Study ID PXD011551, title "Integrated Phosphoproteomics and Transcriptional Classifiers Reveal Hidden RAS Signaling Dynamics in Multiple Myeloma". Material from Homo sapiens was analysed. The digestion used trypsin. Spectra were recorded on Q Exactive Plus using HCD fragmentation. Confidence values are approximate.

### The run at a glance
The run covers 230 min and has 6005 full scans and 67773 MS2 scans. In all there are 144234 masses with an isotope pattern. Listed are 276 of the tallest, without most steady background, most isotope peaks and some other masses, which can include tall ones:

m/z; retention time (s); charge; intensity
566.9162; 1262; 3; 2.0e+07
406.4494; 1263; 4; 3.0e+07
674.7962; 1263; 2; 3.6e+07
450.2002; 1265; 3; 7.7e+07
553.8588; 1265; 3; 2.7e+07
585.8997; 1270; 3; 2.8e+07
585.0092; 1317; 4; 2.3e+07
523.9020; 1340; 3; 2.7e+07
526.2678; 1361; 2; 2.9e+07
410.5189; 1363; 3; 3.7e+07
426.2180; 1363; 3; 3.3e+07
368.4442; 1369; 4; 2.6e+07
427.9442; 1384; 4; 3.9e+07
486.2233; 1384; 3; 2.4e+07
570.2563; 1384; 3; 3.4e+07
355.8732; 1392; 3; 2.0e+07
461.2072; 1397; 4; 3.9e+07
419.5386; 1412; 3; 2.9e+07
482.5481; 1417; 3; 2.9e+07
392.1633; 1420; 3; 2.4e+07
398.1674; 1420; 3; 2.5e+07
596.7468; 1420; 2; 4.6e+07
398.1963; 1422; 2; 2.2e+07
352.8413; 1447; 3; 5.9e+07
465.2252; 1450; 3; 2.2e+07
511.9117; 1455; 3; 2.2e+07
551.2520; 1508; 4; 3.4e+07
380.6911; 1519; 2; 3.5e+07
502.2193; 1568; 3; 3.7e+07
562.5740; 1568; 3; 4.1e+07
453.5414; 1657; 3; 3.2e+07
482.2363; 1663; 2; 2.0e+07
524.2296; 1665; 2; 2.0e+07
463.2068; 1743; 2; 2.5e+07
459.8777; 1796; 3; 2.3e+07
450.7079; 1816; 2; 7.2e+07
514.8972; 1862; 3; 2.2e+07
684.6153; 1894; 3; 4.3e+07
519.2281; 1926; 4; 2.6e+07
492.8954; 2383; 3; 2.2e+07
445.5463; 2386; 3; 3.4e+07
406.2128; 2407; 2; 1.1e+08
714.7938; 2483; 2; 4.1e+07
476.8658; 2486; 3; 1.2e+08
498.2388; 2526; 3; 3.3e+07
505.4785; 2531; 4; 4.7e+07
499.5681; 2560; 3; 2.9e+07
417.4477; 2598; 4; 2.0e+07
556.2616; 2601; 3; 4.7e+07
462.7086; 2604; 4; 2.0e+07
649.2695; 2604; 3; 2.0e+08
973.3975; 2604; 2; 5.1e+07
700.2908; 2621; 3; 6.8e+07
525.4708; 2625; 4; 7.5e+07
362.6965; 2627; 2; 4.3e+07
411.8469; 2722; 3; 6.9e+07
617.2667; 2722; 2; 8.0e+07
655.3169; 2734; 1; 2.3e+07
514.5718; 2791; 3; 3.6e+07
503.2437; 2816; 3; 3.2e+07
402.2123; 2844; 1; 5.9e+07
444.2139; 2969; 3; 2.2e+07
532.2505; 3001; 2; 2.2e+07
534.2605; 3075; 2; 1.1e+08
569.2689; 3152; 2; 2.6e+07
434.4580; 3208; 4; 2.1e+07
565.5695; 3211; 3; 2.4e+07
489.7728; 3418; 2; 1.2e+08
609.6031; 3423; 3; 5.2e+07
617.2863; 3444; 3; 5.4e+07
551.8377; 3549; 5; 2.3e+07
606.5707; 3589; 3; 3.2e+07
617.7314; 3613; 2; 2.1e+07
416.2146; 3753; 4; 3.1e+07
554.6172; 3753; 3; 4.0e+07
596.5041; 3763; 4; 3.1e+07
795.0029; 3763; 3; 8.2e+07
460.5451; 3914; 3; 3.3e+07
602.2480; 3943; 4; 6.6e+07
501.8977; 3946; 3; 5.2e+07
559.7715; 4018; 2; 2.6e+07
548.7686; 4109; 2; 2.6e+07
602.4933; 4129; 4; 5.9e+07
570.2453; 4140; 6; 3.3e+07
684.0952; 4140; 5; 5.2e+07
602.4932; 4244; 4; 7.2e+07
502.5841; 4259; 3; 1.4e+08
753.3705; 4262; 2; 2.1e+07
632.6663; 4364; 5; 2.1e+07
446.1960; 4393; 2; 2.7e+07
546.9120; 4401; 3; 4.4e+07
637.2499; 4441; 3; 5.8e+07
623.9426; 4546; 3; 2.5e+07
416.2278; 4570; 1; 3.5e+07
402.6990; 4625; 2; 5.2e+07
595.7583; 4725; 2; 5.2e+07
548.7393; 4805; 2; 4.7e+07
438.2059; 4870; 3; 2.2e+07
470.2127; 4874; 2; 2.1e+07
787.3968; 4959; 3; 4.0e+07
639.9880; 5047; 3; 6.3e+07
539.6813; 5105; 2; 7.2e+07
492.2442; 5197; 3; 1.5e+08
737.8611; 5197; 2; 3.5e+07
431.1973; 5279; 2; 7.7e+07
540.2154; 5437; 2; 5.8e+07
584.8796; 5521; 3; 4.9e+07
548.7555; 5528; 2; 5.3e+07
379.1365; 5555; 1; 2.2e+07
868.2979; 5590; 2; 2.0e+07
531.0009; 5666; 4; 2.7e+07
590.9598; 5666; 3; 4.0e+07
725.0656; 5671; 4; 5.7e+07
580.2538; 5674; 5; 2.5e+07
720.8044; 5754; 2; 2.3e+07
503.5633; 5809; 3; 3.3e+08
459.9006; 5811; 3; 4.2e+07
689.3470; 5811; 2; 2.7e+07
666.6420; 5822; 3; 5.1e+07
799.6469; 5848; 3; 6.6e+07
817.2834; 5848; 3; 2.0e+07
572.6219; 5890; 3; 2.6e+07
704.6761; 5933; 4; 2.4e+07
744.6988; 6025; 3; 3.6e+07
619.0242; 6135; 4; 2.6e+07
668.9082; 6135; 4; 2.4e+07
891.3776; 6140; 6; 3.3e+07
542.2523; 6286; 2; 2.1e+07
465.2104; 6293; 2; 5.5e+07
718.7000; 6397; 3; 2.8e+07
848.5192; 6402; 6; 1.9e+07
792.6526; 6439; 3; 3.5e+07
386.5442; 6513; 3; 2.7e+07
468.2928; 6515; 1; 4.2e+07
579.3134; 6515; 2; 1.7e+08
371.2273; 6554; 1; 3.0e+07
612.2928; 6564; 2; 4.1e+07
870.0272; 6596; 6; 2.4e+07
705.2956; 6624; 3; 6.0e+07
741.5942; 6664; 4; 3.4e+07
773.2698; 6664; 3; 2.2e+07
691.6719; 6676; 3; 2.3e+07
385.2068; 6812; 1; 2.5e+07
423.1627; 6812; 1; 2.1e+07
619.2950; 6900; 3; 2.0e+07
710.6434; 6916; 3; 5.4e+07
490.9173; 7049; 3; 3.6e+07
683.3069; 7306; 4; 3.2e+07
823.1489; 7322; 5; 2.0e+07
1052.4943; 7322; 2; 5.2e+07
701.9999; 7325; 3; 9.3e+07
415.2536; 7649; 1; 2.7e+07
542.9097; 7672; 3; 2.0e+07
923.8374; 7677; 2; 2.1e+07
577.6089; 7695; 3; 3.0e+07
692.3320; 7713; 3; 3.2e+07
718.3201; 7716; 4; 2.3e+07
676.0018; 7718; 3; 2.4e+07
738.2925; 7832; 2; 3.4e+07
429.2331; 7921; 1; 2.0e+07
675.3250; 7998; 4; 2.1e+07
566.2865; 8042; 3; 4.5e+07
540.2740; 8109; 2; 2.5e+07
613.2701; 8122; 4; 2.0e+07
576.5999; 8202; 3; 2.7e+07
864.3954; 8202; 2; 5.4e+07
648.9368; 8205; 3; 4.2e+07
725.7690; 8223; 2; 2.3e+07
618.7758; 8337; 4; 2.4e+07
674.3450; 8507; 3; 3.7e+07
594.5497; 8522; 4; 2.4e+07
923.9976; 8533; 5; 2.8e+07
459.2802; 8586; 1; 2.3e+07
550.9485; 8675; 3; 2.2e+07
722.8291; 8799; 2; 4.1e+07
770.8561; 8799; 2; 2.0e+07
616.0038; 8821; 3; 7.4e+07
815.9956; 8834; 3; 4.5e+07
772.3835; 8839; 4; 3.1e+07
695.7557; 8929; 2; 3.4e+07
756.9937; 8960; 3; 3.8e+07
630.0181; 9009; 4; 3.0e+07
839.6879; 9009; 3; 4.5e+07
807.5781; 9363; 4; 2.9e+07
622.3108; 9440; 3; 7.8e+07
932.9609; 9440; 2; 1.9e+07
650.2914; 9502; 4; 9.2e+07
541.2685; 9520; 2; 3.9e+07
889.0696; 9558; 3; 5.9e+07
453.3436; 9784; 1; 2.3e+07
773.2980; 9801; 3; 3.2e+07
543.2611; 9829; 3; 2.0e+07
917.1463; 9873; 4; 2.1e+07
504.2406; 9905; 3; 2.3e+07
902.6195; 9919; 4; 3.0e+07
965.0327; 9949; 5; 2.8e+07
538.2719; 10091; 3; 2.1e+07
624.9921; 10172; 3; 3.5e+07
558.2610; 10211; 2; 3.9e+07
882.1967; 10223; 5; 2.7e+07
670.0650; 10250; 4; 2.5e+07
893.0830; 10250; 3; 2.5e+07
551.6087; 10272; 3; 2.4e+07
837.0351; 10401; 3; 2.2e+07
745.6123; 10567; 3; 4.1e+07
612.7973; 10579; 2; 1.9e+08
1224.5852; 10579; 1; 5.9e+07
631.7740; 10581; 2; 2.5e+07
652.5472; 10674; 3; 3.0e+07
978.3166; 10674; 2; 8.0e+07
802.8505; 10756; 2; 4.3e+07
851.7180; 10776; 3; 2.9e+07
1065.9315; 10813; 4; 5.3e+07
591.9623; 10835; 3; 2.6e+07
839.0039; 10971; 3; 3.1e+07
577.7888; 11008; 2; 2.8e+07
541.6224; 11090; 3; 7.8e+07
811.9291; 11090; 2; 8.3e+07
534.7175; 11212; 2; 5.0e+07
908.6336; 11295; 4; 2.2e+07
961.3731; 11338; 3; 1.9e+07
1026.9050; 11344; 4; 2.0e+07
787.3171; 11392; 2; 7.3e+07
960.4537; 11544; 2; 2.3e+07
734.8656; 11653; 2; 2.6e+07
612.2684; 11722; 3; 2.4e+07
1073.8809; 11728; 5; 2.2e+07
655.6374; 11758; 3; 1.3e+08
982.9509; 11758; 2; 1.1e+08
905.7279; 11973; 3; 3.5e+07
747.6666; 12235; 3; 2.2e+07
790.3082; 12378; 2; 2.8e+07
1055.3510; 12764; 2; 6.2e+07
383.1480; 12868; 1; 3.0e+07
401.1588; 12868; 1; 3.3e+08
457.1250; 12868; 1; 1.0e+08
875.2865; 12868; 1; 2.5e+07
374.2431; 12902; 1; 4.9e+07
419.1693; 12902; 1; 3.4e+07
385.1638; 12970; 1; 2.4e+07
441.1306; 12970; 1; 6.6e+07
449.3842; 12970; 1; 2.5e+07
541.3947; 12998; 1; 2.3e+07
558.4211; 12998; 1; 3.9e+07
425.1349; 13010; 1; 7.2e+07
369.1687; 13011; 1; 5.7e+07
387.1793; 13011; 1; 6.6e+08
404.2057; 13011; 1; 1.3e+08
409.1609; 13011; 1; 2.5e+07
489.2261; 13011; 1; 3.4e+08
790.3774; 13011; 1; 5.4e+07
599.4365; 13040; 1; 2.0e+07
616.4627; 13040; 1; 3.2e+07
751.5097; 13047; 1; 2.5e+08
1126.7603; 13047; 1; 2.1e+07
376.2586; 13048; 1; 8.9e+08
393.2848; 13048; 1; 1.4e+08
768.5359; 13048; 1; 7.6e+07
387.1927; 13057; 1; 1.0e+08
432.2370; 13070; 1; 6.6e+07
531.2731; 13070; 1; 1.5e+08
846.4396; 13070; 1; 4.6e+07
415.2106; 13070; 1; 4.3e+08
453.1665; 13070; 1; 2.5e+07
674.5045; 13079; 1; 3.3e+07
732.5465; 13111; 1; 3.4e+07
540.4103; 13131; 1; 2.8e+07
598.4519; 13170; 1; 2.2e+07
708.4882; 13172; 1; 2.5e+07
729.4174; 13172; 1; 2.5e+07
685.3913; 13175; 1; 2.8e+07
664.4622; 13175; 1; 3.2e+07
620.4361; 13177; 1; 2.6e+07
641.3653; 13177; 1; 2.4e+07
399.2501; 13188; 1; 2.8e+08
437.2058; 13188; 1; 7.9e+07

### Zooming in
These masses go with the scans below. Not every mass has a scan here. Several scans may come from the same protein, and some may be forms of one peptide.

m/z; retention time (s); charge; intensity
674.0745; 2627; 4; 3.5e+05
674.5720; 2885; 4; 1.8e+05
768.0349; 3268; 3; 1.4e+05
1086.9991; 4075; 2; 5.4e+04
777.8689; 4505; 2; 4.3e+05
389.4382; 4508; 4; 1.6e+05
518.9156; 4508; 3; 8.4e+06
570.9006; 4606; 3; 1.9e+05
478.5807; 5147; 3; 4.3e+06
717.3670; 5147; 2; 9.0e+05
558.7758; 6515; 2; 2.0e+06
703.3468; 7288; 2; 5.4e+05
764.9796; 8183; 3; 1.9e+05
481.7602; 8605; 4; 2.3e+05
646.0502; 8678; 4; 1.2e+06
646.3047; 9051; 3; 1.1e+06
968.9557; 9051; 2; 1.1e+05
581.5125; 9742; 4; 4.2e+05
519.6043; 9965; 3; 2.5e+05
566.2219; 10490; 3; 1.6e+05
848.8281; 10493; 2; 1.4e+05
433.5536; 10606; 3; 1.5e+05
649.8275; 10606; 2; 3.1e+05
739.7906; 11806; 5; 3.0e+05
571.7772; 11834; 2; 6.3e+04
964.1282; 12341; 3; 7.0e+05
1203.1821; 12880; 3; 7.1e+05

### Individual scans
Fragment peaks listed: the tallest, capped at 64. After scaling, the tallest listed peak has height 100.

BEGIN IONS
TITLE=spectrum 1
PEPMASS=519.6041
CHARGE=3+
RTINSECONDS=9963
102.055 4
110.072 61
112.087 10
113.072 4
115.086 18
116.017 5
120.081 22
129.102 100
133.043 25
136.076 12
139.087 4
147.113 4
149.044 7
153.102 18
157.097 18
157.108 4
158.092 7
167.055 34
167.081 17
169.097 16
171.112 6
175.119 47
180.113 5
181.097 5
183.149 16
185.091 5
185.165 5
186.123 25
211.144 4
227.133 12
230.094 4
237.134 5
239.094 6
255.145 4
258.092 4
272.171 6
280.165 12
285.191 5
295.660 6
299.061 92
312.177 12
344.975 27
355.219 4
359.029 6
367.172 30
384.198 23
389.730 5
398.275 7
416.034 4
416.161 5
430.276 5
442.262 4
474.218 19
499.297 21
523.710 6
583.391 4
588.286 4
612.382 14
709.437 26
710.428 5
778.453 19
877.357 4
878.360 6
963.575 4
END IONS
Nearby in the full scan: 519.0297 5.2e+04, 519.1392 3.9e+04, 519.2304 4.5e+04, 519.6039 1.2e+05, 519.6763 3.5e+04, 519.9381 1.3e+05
Matched peaks: 175.12 [y1] | 430.28 [y4] | 186.12 [b2] | 285.19 [b3] | 398.28 [b4] | 583.39 [b6] | 157.11 [y1-H2O] | 158.09 [y1-NH3] | 499.30 [y5-H3PO4] | 612.38 [y6-H3PO4] | 709.44 [y7-H3PO4] | 355.22 [y7-H3PO4^2] | 169.10 [b2-NH3] | 112.09 [imm(R-NH3)]
Proposed peptides:
#1 KGVLGKS(+79.97)PLS(+79.97)ALAR	0.99
From: Myb-binding protein 1A (MYBBP1A, Q9BQG0)

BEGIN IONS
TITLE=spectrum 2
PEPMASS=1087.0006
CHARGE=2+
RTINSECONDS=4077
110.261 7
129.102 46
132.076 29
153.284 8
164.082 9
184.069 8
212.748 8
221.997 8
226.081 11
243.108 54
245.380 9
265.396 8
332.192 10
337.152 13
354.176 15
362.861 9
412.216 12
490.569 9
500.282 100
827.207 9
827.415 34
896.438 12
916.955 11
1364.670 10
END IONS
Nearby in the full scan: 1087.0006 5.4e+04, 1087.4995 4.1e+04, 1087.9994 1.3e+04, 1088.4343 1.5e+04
Matched peaks: 332.19 [y3] | 500.28 [y5] | 827.42 [y8] | 243.11 [b2] | 129.10 [y1-H2O] | 896.44 [y9-H2O] | 916.96 [y19-H3PO4^2] | 226.08 [b2-NH3] | 354.18 [b3-NH3]
Proposed peptides:
#1 NQKPS(+79.97)QVN(+0.98)GAPGSPTEPAGQK	0.55
#2 anything else	0.45
From: Myb-binding protein 1A (MYBBP1A, Q9BQG0), if the peptide is right

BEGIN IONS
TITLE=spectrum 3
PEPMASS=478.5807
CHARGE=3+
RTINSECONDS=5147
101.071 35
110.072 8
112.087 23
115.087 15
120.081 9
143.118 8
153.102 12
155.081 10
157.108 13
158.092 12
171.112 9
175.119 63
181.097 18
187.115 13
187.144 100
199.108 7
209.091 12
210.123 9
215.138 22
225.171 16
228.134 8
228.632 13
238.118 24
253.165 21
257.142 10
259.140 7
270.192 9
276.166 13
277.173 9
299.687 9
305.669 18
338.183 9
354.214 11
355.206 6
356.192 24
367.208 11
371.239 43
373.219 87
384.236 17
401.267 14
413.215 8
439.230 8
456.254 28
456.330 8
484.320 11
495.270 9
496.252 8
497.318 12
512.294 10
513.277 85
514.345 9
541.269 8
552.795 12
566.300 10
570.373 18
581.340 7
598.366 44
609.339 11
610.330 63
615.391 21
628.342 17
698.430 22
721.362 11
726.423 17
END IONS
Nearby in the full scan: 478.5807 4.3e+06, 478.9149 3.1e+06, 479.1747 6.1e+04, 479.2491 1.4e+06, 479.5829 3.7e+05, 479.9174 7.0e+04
Matched peaks: 175.12 [y1] | 276.17 [y2] | 373.22 [y3] | 187.12 [y3^2] | 215.14 [b2] | 371.24 [b3] | 484.32 [b4] | 598.37 [b5] | 299.69 [b5^2] | 726.42 [b6] | 157.11 [y1-H2O] | 158.09 [y1-NH3] | 259.14 [y2-NH3] | 355.21 [y3-H2O] | 356.19 [y3-NH3] | 456.25 [y4-H3PO4] | 228.63 [y4-H3PO4^2] | 513.28 [y5-H3PO4] | 257.14 [y5-H3PO4^2] | 610.33 [y6-H3PO4] | 305.67 [y6-H3PO4^2] | 354.21 [b3-NH3] | 581.34 [b5-NH3] | 187.14 [a2] | 456.33 [a4] | 570.37 [a5] | 698.43 [a6] | 155.08 [internal PG] | 171.11 [internal PT-CO] | 181.10 [internal PT-H2O] | 199.11 [internal PT] | 228.13 [internal LN] | 270.19 [internal LR] | 384.24 [internal RLN] | 497.32 [internal LRLN] | 512.29 [internal RLNQ] | 101.07 [imm(Q)] | 112.09 [imm(R-NH3)]
Proposed peptides:
#1 TLRLNQPGT(+79.97)PTR	0.99
From: Dual specificity mitogen-activated protein kinase kinase 2 (MAP2K2, P36507)

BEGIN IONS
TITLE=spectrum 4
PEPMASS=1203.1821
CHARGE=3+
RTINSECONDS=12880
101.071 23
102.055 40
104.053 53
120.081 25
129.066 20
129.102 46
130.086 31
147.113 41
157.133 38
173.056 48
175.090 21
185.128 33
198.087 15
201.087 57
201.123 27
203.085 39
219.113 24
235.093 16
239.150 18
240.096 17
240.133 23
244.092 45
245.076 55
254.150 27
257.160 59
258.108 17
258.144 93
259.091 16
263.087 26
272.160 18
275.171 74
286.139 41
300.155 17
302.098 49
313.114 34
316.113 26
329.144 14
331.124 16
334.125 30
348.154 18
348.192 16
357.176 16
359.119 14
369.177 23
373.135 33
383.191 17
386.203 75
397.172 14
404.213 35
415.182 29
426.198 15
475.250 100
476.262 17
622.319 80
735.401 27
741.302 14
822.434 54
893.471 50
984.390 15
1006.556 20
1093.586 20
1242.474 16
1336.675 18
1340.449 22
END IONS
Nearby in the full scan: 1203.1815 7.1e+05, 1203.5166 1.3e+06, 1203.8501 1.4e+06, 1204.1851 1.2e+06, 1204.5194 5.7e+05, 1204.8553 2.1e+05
Matched peaks: 147.11 [y1] | 275.17 [y2] | 404.21 [y3] | 475.25 [y4] | 622.32 [y5] | 735.40 [y6] | 822.43 [y7] | 893.47 [y8] | 1006.56 [y9] | 1093.59 [y10] | 1336.68 [y12] | 185.13 [b2] | 1340.45 [b12] | 129.10 [y1-H2O] | 130.09 [y1-NH3] | 257.16 [y2-H2O] | 258.14 [y2-NH3] | 386.20 [y3-H2O] | 741.30 [b8-H3PO4] | 984.39 [b10-H3PO4] | 1242.47 [b12-H3PO4] | 157.13 [a2] | 173.06 [internal GD] | 175.09 [internal AM-CO] | 201.09 [internal EA] | 201.12 [internal SL] | 203.09 [internal AM] | 219.11 [internal FA] | 235.09 [internal MM-CO] | 240.10 [internal EQ-H2O] | 244.09 [internal EN] | 245.08 [internal ED] | 254.15 [internal SLA-H2O] | 258.11 [internal EQ] | 259.09 [internal EE] | 263.09 [internal MM] | 272.16 [internal SLA] | 286.14 [internal LGD] | 300.16 [internal ELG] | 302.10 [internal GED] | 313.11 [internal DQS-H2O] | 316.11 [internal DEA] | 329.14 [internal AEQ] | 331.12 [internal DQS] | 334.13 [internal AMM] | 348.15 [internal FAE] | 348.19 [internal SLF] | 357.18 [internal LDQ] | 359.12 [internal GGED] | 373.14 [internal ENE] | 415.18 [internal ELGD] | 101.07 [imm(Q)] | 102.06 [imm(E)] | 104.05 [imm(M)] | 120.08 [imm(F)]
Proposed peptides:
#1 ALGGEDS(+79.97)ENEEELGDEAMMALDQSLASLFAEQK	0.90
From: Myb-binding protein 1A (MYBBP1A, Q9BQG0)

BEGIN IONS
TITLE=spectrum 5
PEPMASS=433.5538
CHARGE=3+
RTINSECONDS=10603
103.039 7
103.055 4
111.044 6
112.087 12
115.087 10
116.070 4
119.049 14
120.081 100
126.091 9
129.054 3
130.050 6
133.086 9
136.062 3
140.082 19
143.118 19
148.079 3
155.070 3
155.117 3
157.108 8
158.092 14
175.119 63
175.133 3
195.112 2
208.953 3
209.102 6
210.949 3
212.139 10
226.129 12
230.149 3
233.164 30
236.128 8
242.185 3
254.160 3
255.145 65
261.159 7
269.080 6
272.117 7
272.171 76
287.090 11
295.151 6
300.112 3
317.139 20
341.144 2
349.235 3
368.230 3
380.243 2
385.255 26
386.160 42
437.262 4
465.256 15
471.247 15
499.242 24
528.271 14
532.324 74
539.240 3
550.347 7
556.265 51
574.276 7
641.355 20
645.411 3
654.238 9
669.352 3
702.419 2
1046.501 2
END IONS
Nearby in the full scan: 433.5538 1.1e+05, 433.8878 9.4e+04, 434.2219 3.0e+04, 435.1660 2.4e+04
Matched peaks: 175.12 [y1] | 272.17 [y2] | 385.26 [y3] | 532.32 [y4] | 645.41 [y5] | 317.14 [b2] | 654.24 [b5] | 157.11 [y1-H2O] | 158.09 [y1-NH3] | 254.16 [y2-H2O] | 255.15 [y2-NH3] | 368.23 [y3-NH3] | 300.11 [b2-NH3] | 386.16 [b3-H3PO4] | 499.24 [b4-H3PO4] | 556.27 [b5-H3PO4] | 669.35 [b6-H3PO4] | 465.26 [b8-H3PO4^2] | 233.16 [internal IF-CO] | 261.16 [internal IF] | 112.09 [imm(R-NH3)] | 120.08 [imm(F)]
Proposed peptides:
#1 RC(+57.02)S(+79.97)LGIFLPR	0.99
From: Outer kinetochore KNL1 complex subunit KNL1 (KNL1, Q8NG31)

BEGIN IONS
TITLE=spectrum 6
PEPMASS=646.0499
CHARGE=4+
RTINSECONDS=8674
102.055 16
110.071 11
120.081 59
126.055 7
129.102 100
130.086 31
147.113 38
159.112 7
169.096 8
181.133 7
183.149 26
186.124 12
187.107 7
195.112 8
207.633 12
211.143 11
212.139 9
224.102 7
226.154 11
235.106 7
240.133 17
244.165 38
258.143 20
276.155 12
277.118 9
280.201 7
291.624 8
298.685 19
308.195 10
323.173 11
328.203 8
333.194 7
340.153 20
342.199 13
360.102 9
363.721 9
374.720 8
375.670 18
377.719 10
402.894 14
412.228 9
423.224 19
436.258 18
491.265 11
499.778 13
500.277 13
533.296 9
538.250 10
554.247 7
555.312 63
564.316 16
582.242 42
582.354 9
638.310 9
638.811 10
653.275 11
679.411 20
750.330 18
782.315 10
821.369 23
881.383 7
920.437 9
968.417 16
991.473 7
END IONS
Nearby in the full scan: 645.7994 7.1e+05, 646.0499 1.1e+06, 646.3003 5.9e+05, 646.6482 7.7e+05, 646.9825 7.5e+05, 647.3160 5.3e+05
Matched peaks: 147.11 [y1] | 276.16 [y2] | 423.22 [y3] | 538.25 [y4] | 653.28 [y5] | 782.32 [y6] | 881.38 [y7] | 968.42 [y8] | 638.31 [y11^2] | 821.37 [y14^2] | 207.63 [b3^2] | 750.33 [b13^2] | 129.10 [y1-H2O] | 130.09 [y1-NH3] | 258.14 [y2-H2O] | 298.69 [b5-H3PO4^2] | 342.20 [b6-H3PO4^2] | 377.72 [b7-H3PO4^2] | 308.20 [internal PPL] | 360.10 [internal EDD] | 102.06 [imm(E)] | 120.08 [imm(F)] | 638.81 [y11^2 iso1]
Proposed peptides:
#1 TRRLS(+79.97)SAST(+79.97)GKPPLSVEDDFEK selected as M+1	0.35
#2 TRRLS(+79.97)SAS(+79.97)TGKPPLSVEDDFEK selected as M+1	0.25
#3 TRRLS(+79.97)SASTGKPPLS(+79.97)VEDDFEK selected as M+1	0.10
#4 T(+79.97)RRLSSAST(+79.97)GKPPLSVEDDFEK selected as M+1	0.05
#5 anything else	0.25
From: Zinc finger CCCH domain-containing protein 11A (ZC3H11A, O75152) (or a close relative), if the peptide is right

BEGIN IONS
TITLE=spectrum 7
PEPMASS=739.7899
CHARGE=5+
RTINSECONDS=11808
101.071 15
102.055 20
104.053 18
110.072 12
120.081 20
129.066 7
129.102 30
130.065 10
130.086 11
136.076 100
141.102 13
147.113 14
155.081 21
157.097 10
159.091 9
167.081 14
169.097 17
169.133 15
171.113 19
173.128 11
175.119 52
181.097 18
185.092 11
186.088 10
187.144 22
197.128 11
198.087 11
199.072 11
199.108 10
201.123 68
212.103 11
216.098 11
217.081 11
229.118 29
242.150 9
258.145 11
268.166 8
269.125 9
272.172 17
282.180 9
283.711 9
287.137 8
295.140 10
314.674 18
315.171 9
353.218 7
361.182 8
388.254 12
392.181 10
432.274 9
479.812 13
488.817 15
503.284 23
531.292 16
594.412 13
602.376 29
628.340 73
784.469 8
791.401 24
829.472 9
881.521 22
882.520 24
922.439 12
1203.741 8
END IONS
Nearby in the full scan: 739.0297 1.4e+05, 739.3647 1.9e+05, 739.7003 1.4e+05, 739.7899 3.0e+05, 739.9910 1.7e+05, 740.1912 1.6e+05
Matched peaks: 147.11 [y1] | 388.25 [y3] | 503.28 [y4] | 829.47 [y7] | 594.41 [b5] | 488.82 [b9^2] | 1203.74 [b11] | 602.38 [b11^2] | 129.10 [y1-H2O] | 130.09 [y1-NH3] | 258.15 [y2-NH3] | 882.52 [y8-H2O] | 479.81 [b9-H2O^2] | 101.07 [imm(Q)] | 102.06 [imm(E)]
Proposed peptides:
#1 RKPVLPALTINPTIAEGPS(+79.97)PTSEGASEANLVDLQK selected as M+1	0.35
#2 RKPVLPALTINPTIAEGPSPTSEGAS(+79.97)EANLVDLQK selected as M+1	0.10
#3 RKPVLPALTINPTIAEGPSPTS(+79.97)EGASEANLVDLQK selected as M+1	0.05
#4 RKPVLPALTINPT(+79.97)IAEGPSPTSEGASEANLVDLQK selected as M+1	0.05
#5 anything else	0.45
From: Dual specificity mitogen-activated protein kinase kinase 2 (MAP2K2, P36507), if the peptide is right

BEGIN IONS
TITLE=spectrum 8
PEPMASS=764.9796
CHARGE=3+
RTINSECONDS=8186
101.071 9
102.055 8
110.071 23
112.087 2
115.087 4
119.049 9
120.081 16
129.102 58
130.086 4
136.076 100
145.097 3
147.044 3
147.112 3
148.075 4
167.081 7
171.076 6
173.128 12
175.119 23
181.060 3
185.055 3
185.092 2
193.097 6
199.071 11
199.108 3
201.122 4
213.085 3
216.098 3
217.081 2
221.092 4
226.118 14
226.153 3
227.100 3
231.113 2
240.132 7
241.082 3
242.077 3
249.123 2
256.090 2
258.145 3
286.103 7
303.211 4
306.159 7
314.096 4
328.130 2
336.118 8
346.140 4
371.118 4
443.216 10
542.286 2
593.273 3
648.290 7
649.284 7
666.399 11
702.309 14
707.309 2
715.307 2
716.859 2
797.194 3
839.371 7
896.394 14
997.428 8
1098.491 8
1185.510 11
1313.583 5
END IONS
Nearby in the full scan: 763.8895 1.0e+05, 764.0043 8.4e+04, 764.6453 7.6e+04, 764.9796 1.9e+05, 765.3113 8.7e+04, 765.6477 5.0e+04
Matched peaks: 175.12 [y1] | 306.16 [y2] | 443.22 [y3] | 542.29 [y4] | 702.31 [y5] | 839.37 [y6] | 896.39 [y7] | 1098.49 [y9] | 1185.51 [y10] | 593.27 [y10^2] | 1313.58 [y11] | 221.09 [b2] | 336.12 [b3] | 648.29 [y11-H2O^2] | 193.10 [a2] | 173.13 [internal TV-CO] | 201.12 [internal TV] | 216.10 [internal QS] | 231.11 [internal FT-H2O] | 249.12 [internal FT] | 101.07 [imm(Q)] | 102.06 [imm(E)] | 110.07 [imm(H)] | 112.09 [imm(R-NH3)] | 120.08 [imm(F)] | 136.08 [imm(Y)]
Proposed peptides:
#1 YGDS(+79.97)EFTVQSTTGHC(+57.02)VHMR selected as M+1	0.70
#2 YGDSEFT(+79.97)VQSTTGHC(+57.02)VHMR selected as M+1	0.25
From: Heterogeneous nuclear ribonucleoprotein F (HNRNPF, P52597)

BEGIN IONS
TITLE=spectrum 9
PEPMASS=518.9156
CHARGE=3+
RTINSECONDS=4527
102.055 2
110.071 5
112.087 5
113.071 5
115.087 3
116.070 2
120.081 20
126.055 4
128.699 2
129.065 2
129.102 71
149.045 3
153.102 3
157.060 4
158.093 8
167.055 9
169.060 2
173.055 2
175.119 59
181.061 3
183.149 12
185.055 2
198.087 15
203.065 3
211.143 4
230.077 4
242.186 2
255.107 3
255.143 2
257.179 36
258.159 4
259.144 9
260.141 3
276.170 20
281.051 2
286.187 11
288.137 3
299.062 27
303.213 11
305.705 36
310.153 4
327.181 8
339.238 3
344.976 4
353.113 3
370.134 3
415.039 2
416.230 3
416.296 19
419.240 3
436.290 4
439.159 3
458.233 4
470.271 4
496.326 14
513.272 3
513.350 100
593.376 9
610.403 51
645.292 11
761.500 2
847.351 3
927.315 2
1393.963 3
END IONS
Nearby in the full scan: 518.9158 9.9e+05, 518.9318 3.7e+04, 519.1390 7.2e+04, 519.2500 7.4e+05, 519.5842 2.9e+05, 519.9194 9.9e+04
Matched peaks: 175.12 [y1] | 303.21 [y2] | 416.30 [y3] | 513.35 [y4] | 257.18 [y4^2] | 610.40 [y5] | 305.71 [y5^2] | 276.17 [b2] | 158.09 [y1-NH3] | 286.19 [y2-NH3] | 496.33 [y4-NH3] | 593.38 [y5-NH3] | 258.16 [b2-H2O] | 259.14 [b2-NH3] | 416.23 [b4-H3PO4] | 645.29 [b7-H3PO4] | 847.35 [b9-H3PO4] | 927.32 [b9-H2O] | 129.07 [internal AG] | 173.06 [internal GD] | 183.15 [internal PL-CO] | 185.06 [internal DS-H2O] | 203.07 [internal DS] | 211.14 [internal PL] | 230.08 [internal GGD] | 242.19 [internal LK] | 339.24 [internal PLK] | 436.29 [internal PPLK] | 112.09 [imm(R-NH3)] | 120.08 [imm(F)]
Proposed peptides:
#1 KFS(+79.97)AGGDSDPPLKR	0.95
From: Zinc finger CCCH domain-containing protein 11A (ZC3H11A, O75152)

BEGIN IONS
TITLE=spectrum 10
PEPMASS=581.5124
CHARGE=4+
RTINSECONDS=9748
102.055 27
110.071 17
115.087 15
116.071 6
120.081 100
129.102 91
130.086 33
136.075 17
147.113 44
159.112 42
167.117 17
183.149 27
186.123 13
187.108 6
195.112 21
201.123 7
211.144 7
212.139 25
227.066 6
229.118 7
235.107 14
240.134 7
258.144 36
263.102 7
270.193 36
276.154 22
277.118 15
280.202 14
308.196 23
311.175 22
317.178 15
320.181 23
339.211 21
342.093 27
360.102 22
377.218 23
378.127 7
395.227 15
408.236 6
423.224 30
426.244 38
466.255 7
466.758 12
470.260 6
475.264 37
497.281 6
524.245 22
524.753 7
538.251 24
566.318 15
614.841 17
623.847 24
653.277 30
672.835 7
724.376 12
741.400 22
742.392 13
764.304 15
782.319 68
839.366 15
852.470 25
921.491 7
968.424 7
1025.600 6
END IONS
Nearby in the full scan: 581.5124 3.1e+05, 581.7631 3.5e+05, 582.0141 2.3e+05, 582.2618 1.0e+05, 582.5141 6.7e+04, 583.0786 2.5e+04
Matched peaks: 147.11 [y1] | 276.15 [y2] | 423.22 [y3] | 538.25 [y4] | 653.28 [y5] | 782.32 [y6] | 968.42 [y8] | 270.19 [b2] | 129.10 [y1-H2O] | 130.09 [y1-NH3] | 258.14 [y2-H2O] | 764.30 [y6-H2O] | 339.21 [b3-H3PO4] | 426.24 [b4-H3PO4] | 497.28 [b5-H3PO4] | 672.84 [b13-H3PO4^2] | 308.20 [internal PPL] | 342.09 [internal EDD-H2O] | 360.10 [internal EDD] | 378.13 [internal DDF] | 395.23 [internal PPLS] | 102.06 [imm(E)] | 120.08 [imm(F)]
Proposed peptides:
#1 RLS(+79.97)SAS(+79.97)TGKPPLSVEDDFEK	0.40
#2 RLS(+79.97)SAST(+79.97)GKPPLSVEDDFEK	0.20
#3 RLSS(+79.97)AS(+79.97)TGKPPLSVEDDFEK	0.15
#4 RLS(+79.97)SASTGKPPLS(+79.97)VEDDFEK	0.10
#5 anything else	0.15
From: Zinc finger CCCH domain-containing protein 11A (ZC3H11A, O75152) (or a close relative), if the peptide is right

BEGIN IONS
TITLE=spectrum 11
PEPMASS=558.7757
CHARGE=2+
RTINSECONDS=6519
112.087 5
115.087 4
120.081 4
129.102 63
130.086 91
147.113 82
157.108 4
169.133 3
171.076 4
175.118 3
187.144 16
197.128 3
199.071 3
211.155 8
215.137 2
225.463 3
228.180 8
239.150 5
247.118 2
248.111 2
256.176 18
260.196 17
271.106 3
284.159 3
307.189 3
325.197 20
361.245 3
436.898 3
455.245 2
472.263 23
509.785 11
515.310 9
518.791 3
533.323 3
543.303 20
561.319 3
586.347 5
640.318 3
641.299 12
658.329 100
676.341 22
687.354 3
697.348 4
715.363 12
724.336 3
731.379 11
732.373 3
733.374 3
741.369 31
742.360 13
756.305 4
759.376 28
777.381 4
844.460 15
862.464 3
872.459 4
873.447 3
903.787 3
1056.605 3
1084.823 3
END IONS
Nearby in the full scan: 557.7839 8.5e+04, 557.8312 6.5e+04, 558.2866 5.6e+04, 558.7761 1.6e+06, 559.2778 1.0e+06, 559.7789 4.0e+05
Matched peaks: 147.11 [y1] | 260.20 [y2] | 361.25 [y3] | 256.18 [b2] | 756.31 [b6] | 129.10 [y1-H2O] | 130.09 [y1-NH3] | 862.46 [y8-H3PO4] | 239.15 [b2-NH3] | 325.20 [b3-H3PO4] | 472.26 [b4-H3PO4] | 543.30 [b5-H3PO4] | 658.33 [b6-H3PO4] | 759.38 [b7-H3PO4] | 872.46 [b8-H3PO4] | 228.18 [a2] | 509.79 [prec-H3PO4^2] | 187.14 [internal TI-CO] | 197.13 [internal TI-H2O] | 215.14 [internal TI] | 112.09 [imm(R-NH3)] | 120.08 [imm(F)]
Proposed peptides:
#1 RVS(+79.97)FADTIK	0.99
From: Outer kinetochore KNL1 complex subunit KNL1 (KNL1, Q8NG31)

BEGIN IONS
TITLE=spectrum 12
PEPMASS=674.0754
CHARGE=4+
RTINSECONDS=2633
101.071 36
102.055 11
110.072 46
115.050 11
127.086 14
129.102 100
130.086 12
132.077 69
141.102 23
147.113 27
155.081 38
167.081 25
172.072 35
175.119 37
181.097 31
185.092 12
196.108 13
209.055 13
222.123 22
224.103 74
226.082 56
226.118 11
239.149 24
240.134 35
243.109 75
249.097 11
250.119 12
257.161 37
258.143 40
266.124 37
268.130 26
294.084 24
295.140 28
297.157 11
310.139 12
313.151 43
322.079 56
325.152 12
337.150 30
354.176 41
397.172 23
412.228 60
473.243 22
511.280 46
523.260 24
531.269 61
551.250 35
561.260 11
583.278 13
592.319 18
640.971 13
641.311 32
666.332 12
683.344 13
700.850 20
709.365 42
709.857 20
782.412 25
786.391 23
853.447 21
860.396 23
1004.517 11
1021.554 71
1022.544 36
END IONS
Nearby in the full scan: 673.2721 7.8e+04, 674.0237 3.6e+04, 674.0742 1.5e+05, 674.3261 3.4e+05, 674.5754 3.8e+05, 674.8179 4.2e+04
Matched peaks: 147.11 [y1] | 412.23 [y3] | 853.45 [y7] | 1021.55 [y9] | 511.28 [y9^2] | 243.11 [b2] | 683.34 [b6] | 782.41 [b7] | 129.10 [y1-H2O] | 130.09 [y1-NH3] | 257.16 [y2-H2O] | 258.14 [y2-NH3] | 523.26 [y4-NH3] | 1004.52 [y9-NH3] | 709.37 [y13-H3PO4^2] | 786.39 [y15-H3PO4^2] | 226.08 [b2-NH3] | 354.18 [b3-NH3] | 226.12 [b4-NH3^2] | 295.14 [internal PSQ-H2O] | 313.15 [internal PSQ] | 322.08 [internal PGS(+79.97)] | 583.28 [internal PSQVNG] | 101.07 [imm(Q)] | 102.06 [imm(E)] | 110.07 [imm(H)]
Proposed peptides:
#1 NQKPSQVNGAPGS(+79.97)PTEPAGQKQHQK	0.80
#2 NQKPSQVNGAPGSPT(+79.97)EPAGQKQHQK	0.05
From: Myb-binding protein 1A (MYBBP1A, Q9BQG0)

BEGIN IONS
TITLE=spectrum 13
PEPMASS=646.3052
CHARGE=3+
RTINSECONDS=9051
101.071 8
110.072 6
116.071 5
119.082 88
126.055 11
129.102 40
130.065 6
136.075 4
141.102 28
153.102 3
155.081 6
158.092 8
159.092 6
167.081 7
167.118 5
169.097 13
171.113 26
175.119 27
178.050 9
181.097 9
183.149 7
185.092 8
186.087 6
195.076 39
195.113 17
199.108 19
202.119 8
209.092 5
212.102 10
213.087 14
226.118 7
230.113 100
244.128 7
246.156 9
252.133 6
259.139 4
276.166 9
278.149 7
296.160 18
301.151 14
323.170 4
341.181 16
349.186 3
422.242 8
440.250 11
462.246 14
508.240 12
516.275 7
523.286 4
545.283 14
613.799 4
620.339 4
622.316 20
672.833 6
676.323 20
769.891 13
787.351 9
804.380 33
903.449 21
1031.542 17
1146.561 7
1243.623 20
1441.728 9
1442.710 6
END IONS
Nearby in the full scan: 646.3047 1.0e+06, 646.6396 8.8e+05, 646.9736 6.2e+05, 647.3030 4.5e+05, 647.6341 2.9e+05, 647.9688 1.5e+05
Matched peaks: 175.12 [y1] | 276.17 [y2] | 462.25 [y3] | 230.11 [b2] | 301.15 [b3] | 158.09 [y1-NH3] | 259.14 [y2-NH3] | 545.28 [y4-H3PO4] | 804.38 [y6-H3PO4] | 903.45 [y7-H3PO4] | 1031.54 [y8-H3PO4] | 516.28 [y8-H3PO4^2] | 1243.62 [y10-H3PO4] | 622.32 [y10-H3PO4^2] | 672.83 [y11-H3PO4^2] | 1441.73 [y12-H3PO4] | 769.89 [y13-H3PO4^2] | 212.10 [b2-H2O] | 213.09 [b2-NH3] | 676.32 [b7-NH3] | 202.12 [a2] | 141.10 [internal AP-CO] | 167.12 [internal PP-CO] | 169.10 [internal AP] | 171.11 [internal PT-CO] | 181.10 [internal PT-H2O] | 195.11 [internal PP] | 199.11 [internal PT] | 244.13 [internal DK] | 278.15 [internal PPT-H2O] | 296.16 [internal PPT] | 341.18 [internal PDK] | 440.25 [internal PDKV] | 508.24 [internal PPTPD] | 101.07 [imm(Q)] | 159.09 [imm(W)]
Proposed peptides:
#1 TQAPPTPDKVQMT(+79.97)WTR	0.99
From: Solute carrier family 12 member 7 (SLC12A7, Q9Y666)

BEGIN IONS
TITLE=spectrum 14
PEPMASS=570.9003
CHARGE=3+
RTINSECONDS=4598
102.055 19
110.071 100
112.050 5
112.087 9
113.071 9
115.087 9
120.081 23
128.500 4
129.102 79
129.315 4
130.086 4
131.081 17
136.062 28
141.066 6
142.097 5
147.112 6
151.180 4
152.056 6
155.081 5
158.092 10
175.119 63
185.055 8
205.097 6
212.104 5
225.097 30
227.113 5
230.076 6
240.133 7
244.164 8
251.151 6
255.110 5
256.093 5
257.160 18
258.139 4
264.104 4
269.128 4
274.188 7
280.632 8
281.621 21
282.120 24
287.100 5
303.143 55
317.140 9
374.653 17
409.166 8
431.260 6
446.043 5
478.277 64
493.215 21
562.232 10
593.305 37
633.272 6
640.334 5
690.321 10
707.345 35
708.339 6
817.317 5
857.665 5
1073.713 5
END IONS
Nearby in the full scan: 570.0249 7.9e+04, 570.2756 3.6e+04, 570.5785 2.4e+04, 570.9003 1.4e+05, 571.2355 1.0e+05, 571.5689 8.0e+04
Matched peaks: 175.12 [y1] | 274.19 [y2] | 478.28 [y4] | 593.31 [y5] | 707.35 [y6] | 225.10 [b2] | 282.12 [b3] | 493.22 [b5] | 158.09 [y1-NH3] | 257.16 [y2-NH3] | 690.32 [y6-NH3] | 562.23 [b6-H3PO4] | 281.62 [b6-H3PO4^2] | 633.27 [b7-H3PO4] | 317.14 [b7-H3PO4^2] | 374.65 [b8-H3PO4^2] | 155.08 [internal GP] | 205.10 [internal GF] | 212.10 [internal PN] | 230.08 [internal ND] | 287.10 [internal NDG] | 110.07 [imm(H)] | 112.09 [imm(R-NH3)] | 120.08 [imm(F)]
Proposed peptides:
#1 HSGPNS(+79.97)ADSANDGFVR	0.95
From: Heterogeneous nuclear ribonucleoprotein F (HNRNPF, P52597)

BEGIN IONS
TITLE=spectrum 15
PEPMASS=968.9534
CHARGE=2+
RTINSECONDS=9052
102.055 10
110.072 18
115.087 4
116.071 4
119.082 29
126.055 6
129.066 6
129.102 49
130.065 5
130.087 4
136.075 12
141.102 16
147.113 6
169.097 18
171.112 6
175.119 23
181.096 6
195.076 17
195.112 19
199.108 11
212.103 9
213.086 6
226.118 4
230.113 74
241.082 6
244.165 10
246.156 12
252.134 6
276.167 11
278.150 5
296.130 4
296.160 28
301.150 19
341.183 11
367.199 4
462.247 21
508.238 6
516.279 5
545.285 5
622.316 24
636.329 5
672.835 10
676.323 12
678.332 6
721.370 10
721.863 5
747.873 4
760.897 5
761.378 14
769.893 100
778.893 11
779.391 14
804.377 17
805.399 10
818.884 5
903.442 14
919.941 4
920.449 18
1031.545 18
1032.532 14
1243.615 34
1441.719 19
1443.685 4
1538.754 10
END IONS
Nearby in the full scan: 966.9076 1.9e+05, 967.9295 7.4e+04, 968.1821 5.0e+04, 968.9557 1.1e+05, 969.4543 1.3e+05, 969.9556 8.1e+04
Same neutral mass as scan 13, in a different charge state and at about the same time. Recurring here: scan 13's b2, b3, y1, y2 and y3.
Matched peaks: 175.12 [y1] | 276.17 [y2] | 462.25 [y3] | 818.88 [y13^2] | 230.11 [b2] | 301.15 [b3] | 545.29 [y4-H3PO4] | 804.38 [y6-H3PO4] | 903.44 [y7-H3PO4] | 1031.55 [y8-H3PO4] | 516.28 [y8-H3PO4^2] | 1243.62 [y10-H3PO4] | 622.32 [y10-H3PO4^2] | 672.84 [y11-H3PO4^2] | 1441.72 [y12-H3PO4] | 721.37 [y12-H3PO4^2] | 769.89 [y13-H3PO4^2] | 212.10 [b2-H2O] | 213.09 [b2-NH3] | 676.32 [b7-NH3] | 141.10 [internal AP-CO] | 169.10 [internal AP] | 171.11 [internal PT-CO] | 181.10 [internal PT-H2O] | 195.11 [internal PP] | 199.11 [internal PT] | 278.15 [internal PPT-H2O] | 296.16 [internal PPT] | 341.18 [internal PDK] | 367.20 [internal APPT] | 508.24 [internal PPTPD]
Proposed peptides:
#1 TQAPPTPDKVQMT(+79.97)WTR	0.99
From: Solute carrier family 12 member 7 (SLC12A7, Q9Y666)

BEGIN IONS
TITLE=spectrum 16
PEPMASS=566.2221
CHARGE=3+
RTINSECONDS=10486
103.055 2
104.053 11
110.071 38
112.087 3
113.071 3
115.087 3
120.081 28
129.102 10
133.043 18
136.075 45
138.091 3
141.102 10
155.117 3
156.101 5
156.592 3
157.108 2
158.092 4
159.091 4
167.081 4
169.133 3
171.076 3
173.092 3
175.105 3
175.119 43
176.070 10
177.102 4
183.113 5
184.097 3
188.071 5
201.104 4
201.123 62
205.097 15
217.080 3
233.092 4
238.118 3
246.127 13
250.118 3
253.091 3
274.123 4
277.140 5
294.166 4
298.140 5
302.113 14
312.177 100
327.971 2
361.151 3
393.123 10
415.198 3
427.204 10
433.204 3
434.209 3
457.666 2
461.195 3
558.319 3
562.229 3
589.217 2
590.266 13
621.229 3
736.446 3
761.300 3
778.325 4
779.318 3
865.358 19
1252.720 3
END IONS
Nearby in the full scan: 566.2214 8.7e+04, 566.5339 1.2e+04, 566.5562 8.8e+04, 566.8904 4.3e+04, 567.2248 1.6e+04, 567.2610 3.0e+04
Matched peaks: 175.12 [y1] | 312.18 [y2] | 156.59 [y2^2] | 427.20 [y3] | 590.27 [y4] | 778.33 [y6] | 865.36 [y7] | 157.11 [y1-H2O] | 158.09 [y1-NH3] | 294.17 [y2-H2O] | 205.10 [y3-H2O^2] | 761.30 [y6-NH3] | 298.14 [b3-H3PO4] | 621.23 [b5-H3PO4] | 201.12 [a2] | 246.13 [internal C(+57.02)L-CO] | 253.09 [internal DH] | 274.12 [internal C(+57.02)L] | 361.15 [internal C(+57.02)LS] | 104.05 [imm(M)] | 110.07 [imm(H)] | 112.09 [imm(R-NH3)] | 133.04 [imm(C(cam))] | 136.08 [imm(Y)]
Proposed peptides:
#1 DLS(+79.97)YC(+57.02)LSGMYDHR	0.98
From: Heterogeneous nuclear ribonucleoprotein F (HNRNPF, P52597)

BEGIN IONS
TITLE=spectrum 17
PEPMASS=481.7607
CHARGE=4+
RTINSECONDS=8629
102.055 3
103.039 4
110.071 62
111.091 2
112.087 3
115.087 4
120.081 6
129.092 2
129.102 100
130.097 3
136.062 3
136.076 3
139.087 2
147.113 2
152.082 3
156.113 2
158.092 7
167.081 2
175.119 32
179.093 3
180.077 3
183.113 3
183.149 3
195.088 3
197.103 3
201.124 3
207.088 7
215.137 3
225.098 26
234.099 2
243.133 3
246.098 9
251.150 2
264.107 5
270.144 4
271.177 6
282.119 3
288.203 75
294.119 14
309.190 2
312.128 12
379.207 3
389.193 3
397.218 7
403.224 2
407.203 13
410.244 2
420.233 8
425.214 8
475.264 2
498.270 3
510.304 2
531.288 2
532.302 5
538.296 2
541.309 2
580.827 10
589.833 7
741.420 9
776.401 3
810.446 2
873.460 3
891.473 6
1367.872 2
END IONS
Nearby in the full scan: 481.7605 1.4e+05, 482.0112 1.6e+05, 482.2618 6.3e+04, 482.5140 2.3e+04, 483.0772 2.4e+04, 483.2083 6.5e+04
Matched peaks: 175.12 [y1] | 288.20 [y2] | 531.29 [y4] | 741.42 [y6] | 225.10 [b2] | 312.13 [b3] | 425.21 [b4] | 538.30 [b5] | 158.09 [y1-NH3] | 271.18 [y2-NH3] | 810.45 [y7-H3PO4] | 532.30 [y9-H3PO4^2] | 580.83 [y10-H3PO4^2] | 207.09 [b2-H2O] | 294.12 [b3-H2O] | 407.20 [b4-H2O] | 197.10 [a2] | 397.22 [a4] | 510.30 [a5] | 183.11 [internal SI-H2O] | 201.12 [internal SI] | 110.07 [imm(H)] | 112.09 [imm(R-NH3)]
Proposed peptides:
#1 HSSILKPPRS(+79.97)PLQDLR	0.99
From: Outer kinetochore KNL1 complex subunit KNL1 (KNL1, Q8NG31)

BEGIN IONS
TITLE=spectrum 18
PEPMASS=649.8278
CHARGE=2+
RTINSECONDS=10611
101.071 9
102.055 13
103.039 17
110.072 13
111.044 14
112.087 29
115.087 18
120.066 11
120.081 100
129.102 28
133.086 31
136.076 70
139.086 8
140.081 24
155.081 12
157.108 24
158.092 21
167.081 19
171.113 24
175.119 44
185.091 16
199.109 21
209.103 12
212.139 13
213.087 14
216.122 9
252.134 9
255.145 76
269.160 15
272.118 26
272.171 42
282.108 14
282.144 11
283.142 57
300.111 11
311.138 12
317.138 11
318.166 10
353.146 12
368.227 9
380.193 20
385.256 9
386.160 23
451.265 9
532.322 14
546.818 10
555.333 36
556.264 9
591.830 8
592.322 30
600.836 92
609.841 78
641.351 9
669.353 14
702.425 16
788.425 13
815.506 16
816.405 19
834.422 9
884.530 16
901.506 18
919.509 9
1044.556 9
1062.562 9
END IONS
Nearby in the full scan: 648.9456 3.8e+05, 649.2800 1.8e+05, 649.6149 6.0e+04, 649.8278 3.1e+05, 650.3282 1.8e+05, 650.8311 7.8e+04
The same neutral mass as scan 5, at another charge and at about the same time. Recurring here: that scan's b2, y1, y2, y3 and y4.
Matched peaks: 175.12 [y1] | 272.17 [y2] | 385.26 [y3] | 532.32 [y4] | 702.43 [y6] | 815.51 [y7] | 317.14 [b2] | 157.11 [y1-H2O] | 158.09 [y1-NH3] | 255.15 [y2-NH3] | 368.23 [y3-NH3] | 884.53 [y8-H3PO4] | 1044.56 [y9-H3PO4] | 300.11 [b2-NH3] | 386.16 [b3-H3PO4] | 556.26 [b5-H3PO4] | 669.35 [b6-H3PO4] | 600.84 [prec-H3PO4^2] | 112.09 [imm(R-NH3)] | 120.08 [imm(F)]
Proposed peptides:
#1 RC(+57.02)S(+79.97)LGIFLPR	0.99
From: Outer kinetochore KNL1 complex subunit KNL1 (KNL1, Q8NG31)

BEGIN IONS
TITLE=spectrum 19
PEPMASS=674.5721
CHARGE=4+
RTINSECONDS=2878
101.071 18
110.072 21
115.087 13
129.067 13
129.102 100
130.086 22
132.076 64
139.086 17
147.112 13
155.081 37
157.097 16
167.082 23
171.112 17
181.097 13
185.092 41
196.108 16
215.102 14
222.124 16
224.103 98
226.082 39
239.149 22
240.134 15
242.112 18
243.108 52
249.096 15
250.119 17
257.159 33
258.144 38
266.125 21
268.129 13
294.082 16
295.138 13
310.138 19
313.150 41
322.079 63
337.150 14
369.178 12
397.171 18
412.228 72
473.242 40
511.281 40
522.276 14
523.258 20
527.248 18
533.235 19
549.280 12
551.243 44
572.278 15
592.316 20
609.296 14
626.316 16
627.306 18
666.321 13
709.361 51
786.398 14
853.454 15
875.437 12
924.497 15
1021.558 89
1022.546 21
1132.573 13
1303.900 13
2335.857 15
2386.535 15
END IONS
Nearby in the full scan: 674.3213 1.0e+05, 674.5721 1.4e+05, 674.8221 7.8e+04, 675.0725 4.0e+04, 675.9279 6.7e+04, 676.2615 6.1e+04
Matched peaks: 147.11 [y1] | 412.23 [y3] | 853.45 [y7] | 924.50 [y8] | 1021.56 [y9] | 511.28 [y9^2] | 626.32 [y11^2] | 243.11 [b2] | 129.10 [y1-H2O] | 130.09 [y1-NH3] | 257.16 [y2-H2O] | 258.14 [y2-NH3] | 522.28 [y4-H2O] | 523.26 [y4-NH3] | 1132.57 [y10-H2O] | 709.36 [y13-H3PO4^2] | 786.40 [y15-H3PO4^2] | 226.08 [b2-NH3] | 666.32 [b6-NH3] | 295.14 [internal PSQ-H2O] | 313.15 [internal PSQ] | 322.08 [internal PGS(+79.97)] | 101.07 [imm(Q)] | 110.07 [imm(H)]
Proposed peptides:
#1 NQKPSQVNGAPGS(+79.97)PTEPAGQKQHQK selected as M+2	0.70
#2 NQKPS(+79.97)QVN(+0.98)GAPGSPTEPAGQKQHQK selected as M+1	0.10
#3 anything else	0.20
From: Myb-binding protein 1A (MYBBP1A, Q9BQG0), if the peptide is right

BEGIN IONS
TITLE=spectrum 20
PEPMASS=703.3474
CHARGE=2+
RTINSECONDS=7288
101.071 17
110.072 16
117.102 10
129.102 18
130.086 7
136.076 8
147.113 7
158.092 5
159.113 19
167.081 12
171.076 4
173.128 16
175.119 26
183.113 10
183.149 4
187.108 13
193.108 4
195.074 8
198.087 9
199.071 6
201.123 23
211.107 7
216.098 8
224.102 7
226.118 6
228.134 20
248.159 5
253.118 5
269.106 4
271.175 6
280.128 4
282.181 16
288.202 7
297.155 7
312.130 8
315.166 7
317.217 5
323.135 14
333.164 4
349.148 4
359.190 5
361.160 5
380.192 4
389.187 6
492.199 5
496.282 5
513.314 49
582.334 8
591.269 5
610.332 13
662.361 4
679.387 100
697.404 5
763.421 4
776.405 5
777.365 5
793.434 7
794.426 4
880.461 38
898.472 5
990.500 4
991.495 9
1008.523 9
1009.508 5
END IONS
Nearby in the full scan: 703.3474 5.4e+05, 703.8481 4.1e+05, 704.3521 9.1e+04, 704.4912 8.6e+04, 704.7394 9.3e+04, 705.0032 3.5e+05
Matched peaks: 175.12 [y1] | 288.20 [y2] | 513.31 [y4] | 777.37 [y6] | 389.19 [y6^2] | 201.12 [b2] | 158.09 [y1-NH3] | 271.18 [y2-NH3] | 582.33 [y5-H3PO4] | 679.39 [y6-H3PO4] | 793.43 [y7-H3PO4] | 880.46 [y8-H3PO4] | 1008.52 [y9-H3PO4] | 183.11 [b2-H2O] | 282.18 [b3-H2O] | 173.13 [a2] | 159.11 [internal SV-CO] | 187.11 [internal SV] | 198.09 [internal QS-H2O] | 216.10 [internal QS] | 226.12 [internal PQ] | 228.13 [internal VQ] | 297.16 [internal SVQ-H2O] | 315.17 [internal SVQ] | 101.07 [imm(Q)]
Proposed peptides:
#1 LSVQSNPS(+79.97)PQLR	0.99
From: Zinc finger CCCH domain-containing protein 11A (ZC3H11A, O75152) (or a close relative)

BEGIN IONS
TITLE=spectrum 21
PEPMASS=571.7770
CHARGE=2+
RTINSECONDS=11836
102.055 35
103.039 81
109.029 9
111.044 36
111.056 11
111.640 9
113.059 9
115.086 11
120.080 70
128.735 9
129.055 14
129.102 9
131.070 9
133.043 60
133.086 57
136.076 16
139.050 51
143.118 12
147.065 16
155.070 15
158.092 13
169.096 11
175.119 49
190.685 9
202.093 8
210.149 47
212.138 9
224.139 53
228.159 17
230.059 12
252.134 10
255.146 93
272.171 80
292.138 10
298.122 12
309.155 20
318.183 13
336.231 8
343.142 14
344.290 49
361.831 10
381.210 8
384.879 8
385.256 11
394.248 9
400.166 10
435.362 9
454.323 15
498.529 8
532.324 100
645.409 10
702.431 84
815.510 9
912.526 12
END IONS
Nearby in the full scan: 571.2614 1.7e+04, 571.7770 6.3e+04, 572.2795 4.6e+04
Compared with scan 5, the neutral mass is about 156.10 Da lighter. The peaks in common include that scan's y1, y2, y3, y4 and y5.
Matched peaks: 175.12 [y1] | 272.17 [y2] | 385.26 [y3] | 532.32 [y4] | 645.41 [y5] | 702.43 [y6] | 815.51 [y7] | 158.09 [y1-NH3] | 255.15 [y2-NH3] | 230.06 [b2-H3PO4] | 343.14 [b3-H3PO4] | 400.17 [b4-H3PO4] | 133.04 [a1] | 318.18 [internal GIF] | 120.08 [imm(F)]
Proposed peptides:
#1 C(+57.02)S(+79.97)LGIFLPR	0.99
From: Outer kinetochore KNL1 complex subunit KNL1 (KNL1, Q8NG31)

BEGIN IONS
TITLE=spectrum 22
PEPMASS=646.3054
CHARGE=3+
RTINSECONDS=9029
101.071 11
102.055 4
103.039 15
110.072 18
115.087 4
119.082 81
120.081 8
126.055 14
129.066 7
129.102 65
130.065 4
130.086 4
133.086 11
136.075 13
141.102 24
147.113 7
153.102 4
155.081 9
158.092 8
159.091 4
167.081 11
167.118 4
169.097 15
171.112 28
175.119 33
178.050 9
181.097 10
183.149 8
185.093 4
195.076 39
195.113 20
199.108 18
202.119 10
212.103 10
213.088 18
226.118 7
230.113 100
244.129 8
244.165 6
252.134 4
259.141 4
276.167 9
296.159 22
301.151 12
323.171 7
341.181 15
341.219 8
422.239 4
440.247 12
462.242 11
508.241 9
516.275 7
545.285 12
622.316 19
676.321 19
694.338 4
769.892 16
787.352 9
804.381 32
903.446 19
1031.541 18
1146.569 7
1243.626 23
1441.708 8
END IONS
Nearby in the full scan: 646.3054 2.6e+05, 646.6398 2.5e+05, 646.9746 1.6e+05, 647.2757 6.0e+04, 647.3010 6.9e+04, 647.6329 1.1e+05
The same precursor as scan 13 and at about the same time. The peaks in common include that scan's b2, b3, y1, y2 and y3.
Matched peaks: 175.12 [y1] | 276.17 [y2] | 462.24 [y3] | 230.11 [b2] | 301.15 [b3] | 158.09 [y1-NH3] | 259.14 [y2-NH3] | 545.29 [y4-H3PO4] | 804.38 [y6-H3PO4] | 903.45 [y7-H3PO4] | 1031.54 [y8-H3PO4] | 516.28 [y8-H3PO4^2] | 1243.63 [y10-H3PO4] | 622.32 [y10-H3PO4^2] | 769.89 [y13-H3PO4^2] | 212.10 [b2-H2O] | 213.09 [b2-NH3] | 1146.57 [b11-NH3] | 202.12 [a2] | 141.10 [internal AP-CO] | 167.12 [internal PP-CO] | 169.10 [internal AP] | 171.11 [internal PT-CO] | 181.10 [internal PT-H2O] | 195.11 [internal PP] | 199.11 [internal PT] | 244.13 [internal DK] | 296.16 [internal PPT] | 341.18 [internal PDK] | 440.25 [internal PDKV] | 508.24 [internal PPTPD] | 101.07 [imm(Q)] | 159.09 [imm(W)]
Proposed peptides:
#1 TQAPPTPDKVQMT(+79.97)WTR	0.99
From: Solute carrier family 12 member 7 (SLC12A7, Q9Y666)

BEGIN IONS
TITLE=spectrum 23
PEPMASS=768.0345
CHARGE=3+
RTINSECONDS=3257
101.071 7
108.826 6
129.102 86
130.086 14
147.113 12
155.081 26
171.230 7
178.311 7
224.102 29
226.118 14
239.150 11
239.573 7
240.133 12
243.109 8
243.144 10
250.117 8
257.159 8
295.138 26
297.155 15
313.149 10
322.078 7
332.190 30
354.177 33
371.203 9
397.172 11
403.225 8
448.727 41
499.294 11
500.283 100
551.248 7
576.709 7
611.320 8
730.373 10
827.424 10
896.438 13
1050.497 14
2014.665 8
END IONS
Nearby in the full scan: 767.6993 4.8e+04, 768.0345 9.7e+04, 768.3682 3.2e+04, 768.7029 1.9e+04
Matched peaks: 147.11 [y1] | 332.19 [y3] | 403.23 [y4] | 500.28 [y5] | 730.37 [y7] | 827.42 [y8] | 243.14 [b2] | 371.20 [b3] | 499.29 [b4] | 129.10 [y1-H2O] | 130.09 [y1-NH3] | 257.16 [y2-H2O] | 611.32 [y6-H2O] | 896.44 [y9-H2O] | 448.73 [y9-H2O^2] | 226.12 [b2-NH3] | 354.18 [b3-NH3] | 155.08 [internal PG] | 243.11 [internal NQ] | 313.15 [internal APGS] | 101.07 [imm(Q)]
Proposed peptides:
#1 KNQKPS(+79.97)QVN(+0.98)GAPGSPTEPAGQK selected as M+1	0.75
#2 KNQKPSQVNGAPGS(+79.97)PTEPAGQK selected as M+2	0.10
#3 anything else	0.15
From: Myb-binding protein 1A (MYBBP1A, Q9BQG0)

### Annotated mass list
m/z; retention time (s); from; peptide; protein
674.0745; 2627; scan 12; NQKPSQVNGAPGS(+79.97)PTEPAGQKQHQK (site uncertain); MYBBP1A
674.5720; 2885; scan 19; NQKPSQVNGAPGS(+79.97)PTEPAGQKQHQK selected as M+2 (uncertain); MYBBP1A, if the peptide is right
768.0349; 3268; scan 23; KNQKPS(+79.97)QVN(+0.98)GAPGSPTEPAGQK selected as M+1 (modification uncertain); MYBBP1A
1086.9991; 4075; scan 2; NQKPS(+79.97)QVN(+0.98)GAPGSPTEPAGQK (uncertain); MYBBP1A, if the peptide is right
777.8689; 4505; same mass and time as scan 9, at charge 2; KFS(+79.97)AGGDSDPPLKR; ZC3H11A
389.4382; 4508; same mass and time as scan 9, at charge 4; KFS(+79.97)AGGDSDPPLKR; ZC3H11A
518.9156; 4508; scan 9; KFS(+79.97)AGGDSDPPLKR; ZC3H11A
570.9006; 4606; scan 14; HSGPNS(+79.97)ADSANDGFVR; HNRNPF
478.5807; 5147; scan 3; TLRLNQPGT(+79.97)PTR; MAP2K2
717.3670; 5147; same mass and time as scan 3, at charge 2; TLRLNQPGT(+79.97)PTR; MAP2K2
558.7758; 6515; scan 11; RVS(+79.97)FADTIK; KNL1
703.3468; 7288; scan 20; LSVQSNPS(+79.97)PQLR; ZC3H11A (or a close relative)
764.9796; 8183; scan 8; YGDS(+79.97)EFTVQSTTGHC(+57.02)VHMR selected as M+1 (site uncertain); HNRNPF
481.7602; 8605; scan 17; HSSILKPPRS(+79.97)PLQDLR; KNL1
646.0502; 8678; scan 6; TRRLS(+79.97)SAST(+79.97)GKPPLSVEDDFEK selected as M+1 (only a guess); ZC3H11A (or a close relative), if the peptide is right
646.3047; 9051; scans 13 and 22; TQAPPTPDKVQMT(+79.97)WTR; SLC12A7
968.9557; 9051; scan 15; TQAPPTPDKVQMT(+79.97)WTR; SLC12A7
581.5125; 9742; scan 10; RLS(+79.97)SAS(+79.97)TGKPPLSVEDDFEK (only a guess); ZC3H11A (or a close relative), if the peptide is right
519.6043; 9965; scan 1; KGVLGKS(+79.97)PLS(+79.97)ALAR; MYBBP1A
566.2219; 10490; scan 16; DLS(+79.97)YC(+57.02)LSGMYDHR; HNRNPF
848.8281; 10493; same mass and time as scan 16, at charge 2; DLS(+79.97)YC(+57.02)LSGMYDHR; HNRNPF
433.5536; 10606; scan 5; RC(+57.02)S(+79.97)LGIFLPR; KNL1
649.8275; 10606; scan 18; RC(+57.02)S(+79.97)LGIFLPR; KNL1
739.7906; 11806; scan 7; RKPVLPALTINPTIAEGPS(+79.97)PTSEGASEANLVDLQK selected as M+1 (only a guess); MAP2K2, if the peptide is right
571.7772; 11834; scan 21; C(+57.02)S(+79.97)LGIFLPR; KNL1
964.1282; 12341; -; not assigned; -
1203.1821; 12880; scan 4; ALGGEDS(+79.97)ENEEELGDEAMMALDQSLASLFAEQK; MYBBP1A

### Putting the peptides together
- Scans 1, 4, 12 and 23: 4 peptides of Myb-binding protein 1A (MYBBP1A, Q9BQG0). These scans cover residues 769-801, 1254-1279 and 1284-1297 of its 1328 residues. Scans 2 and 19 may belong here too.
- Scans 5, 11, 17, 18 and 21: 4 peptides of Outer kinetochore KNL1 complex subunit KNL1 (KNL1, Q8NG31). These scans cover residues 23-38, 58-66 and 1673-1682 of its 2342 residues.
- Scans 8, 14 and 16: 3 peptides of Heterogeneous nuclear ribonucleoprotein F (HNRNPF, P52597). These scans cover residues 99-114 and 263-294 of its 415 residues.
- Scans 9 and 20: 2 peptides of Zinc finger CCCH domain-containing protein 11A (ZC3H11A, O75152). These scans cover residues 125-136 and 288-301 of its 810 residues. 1 of the peptides could also come from a close relative. Scans 6 and 10 may belong here too.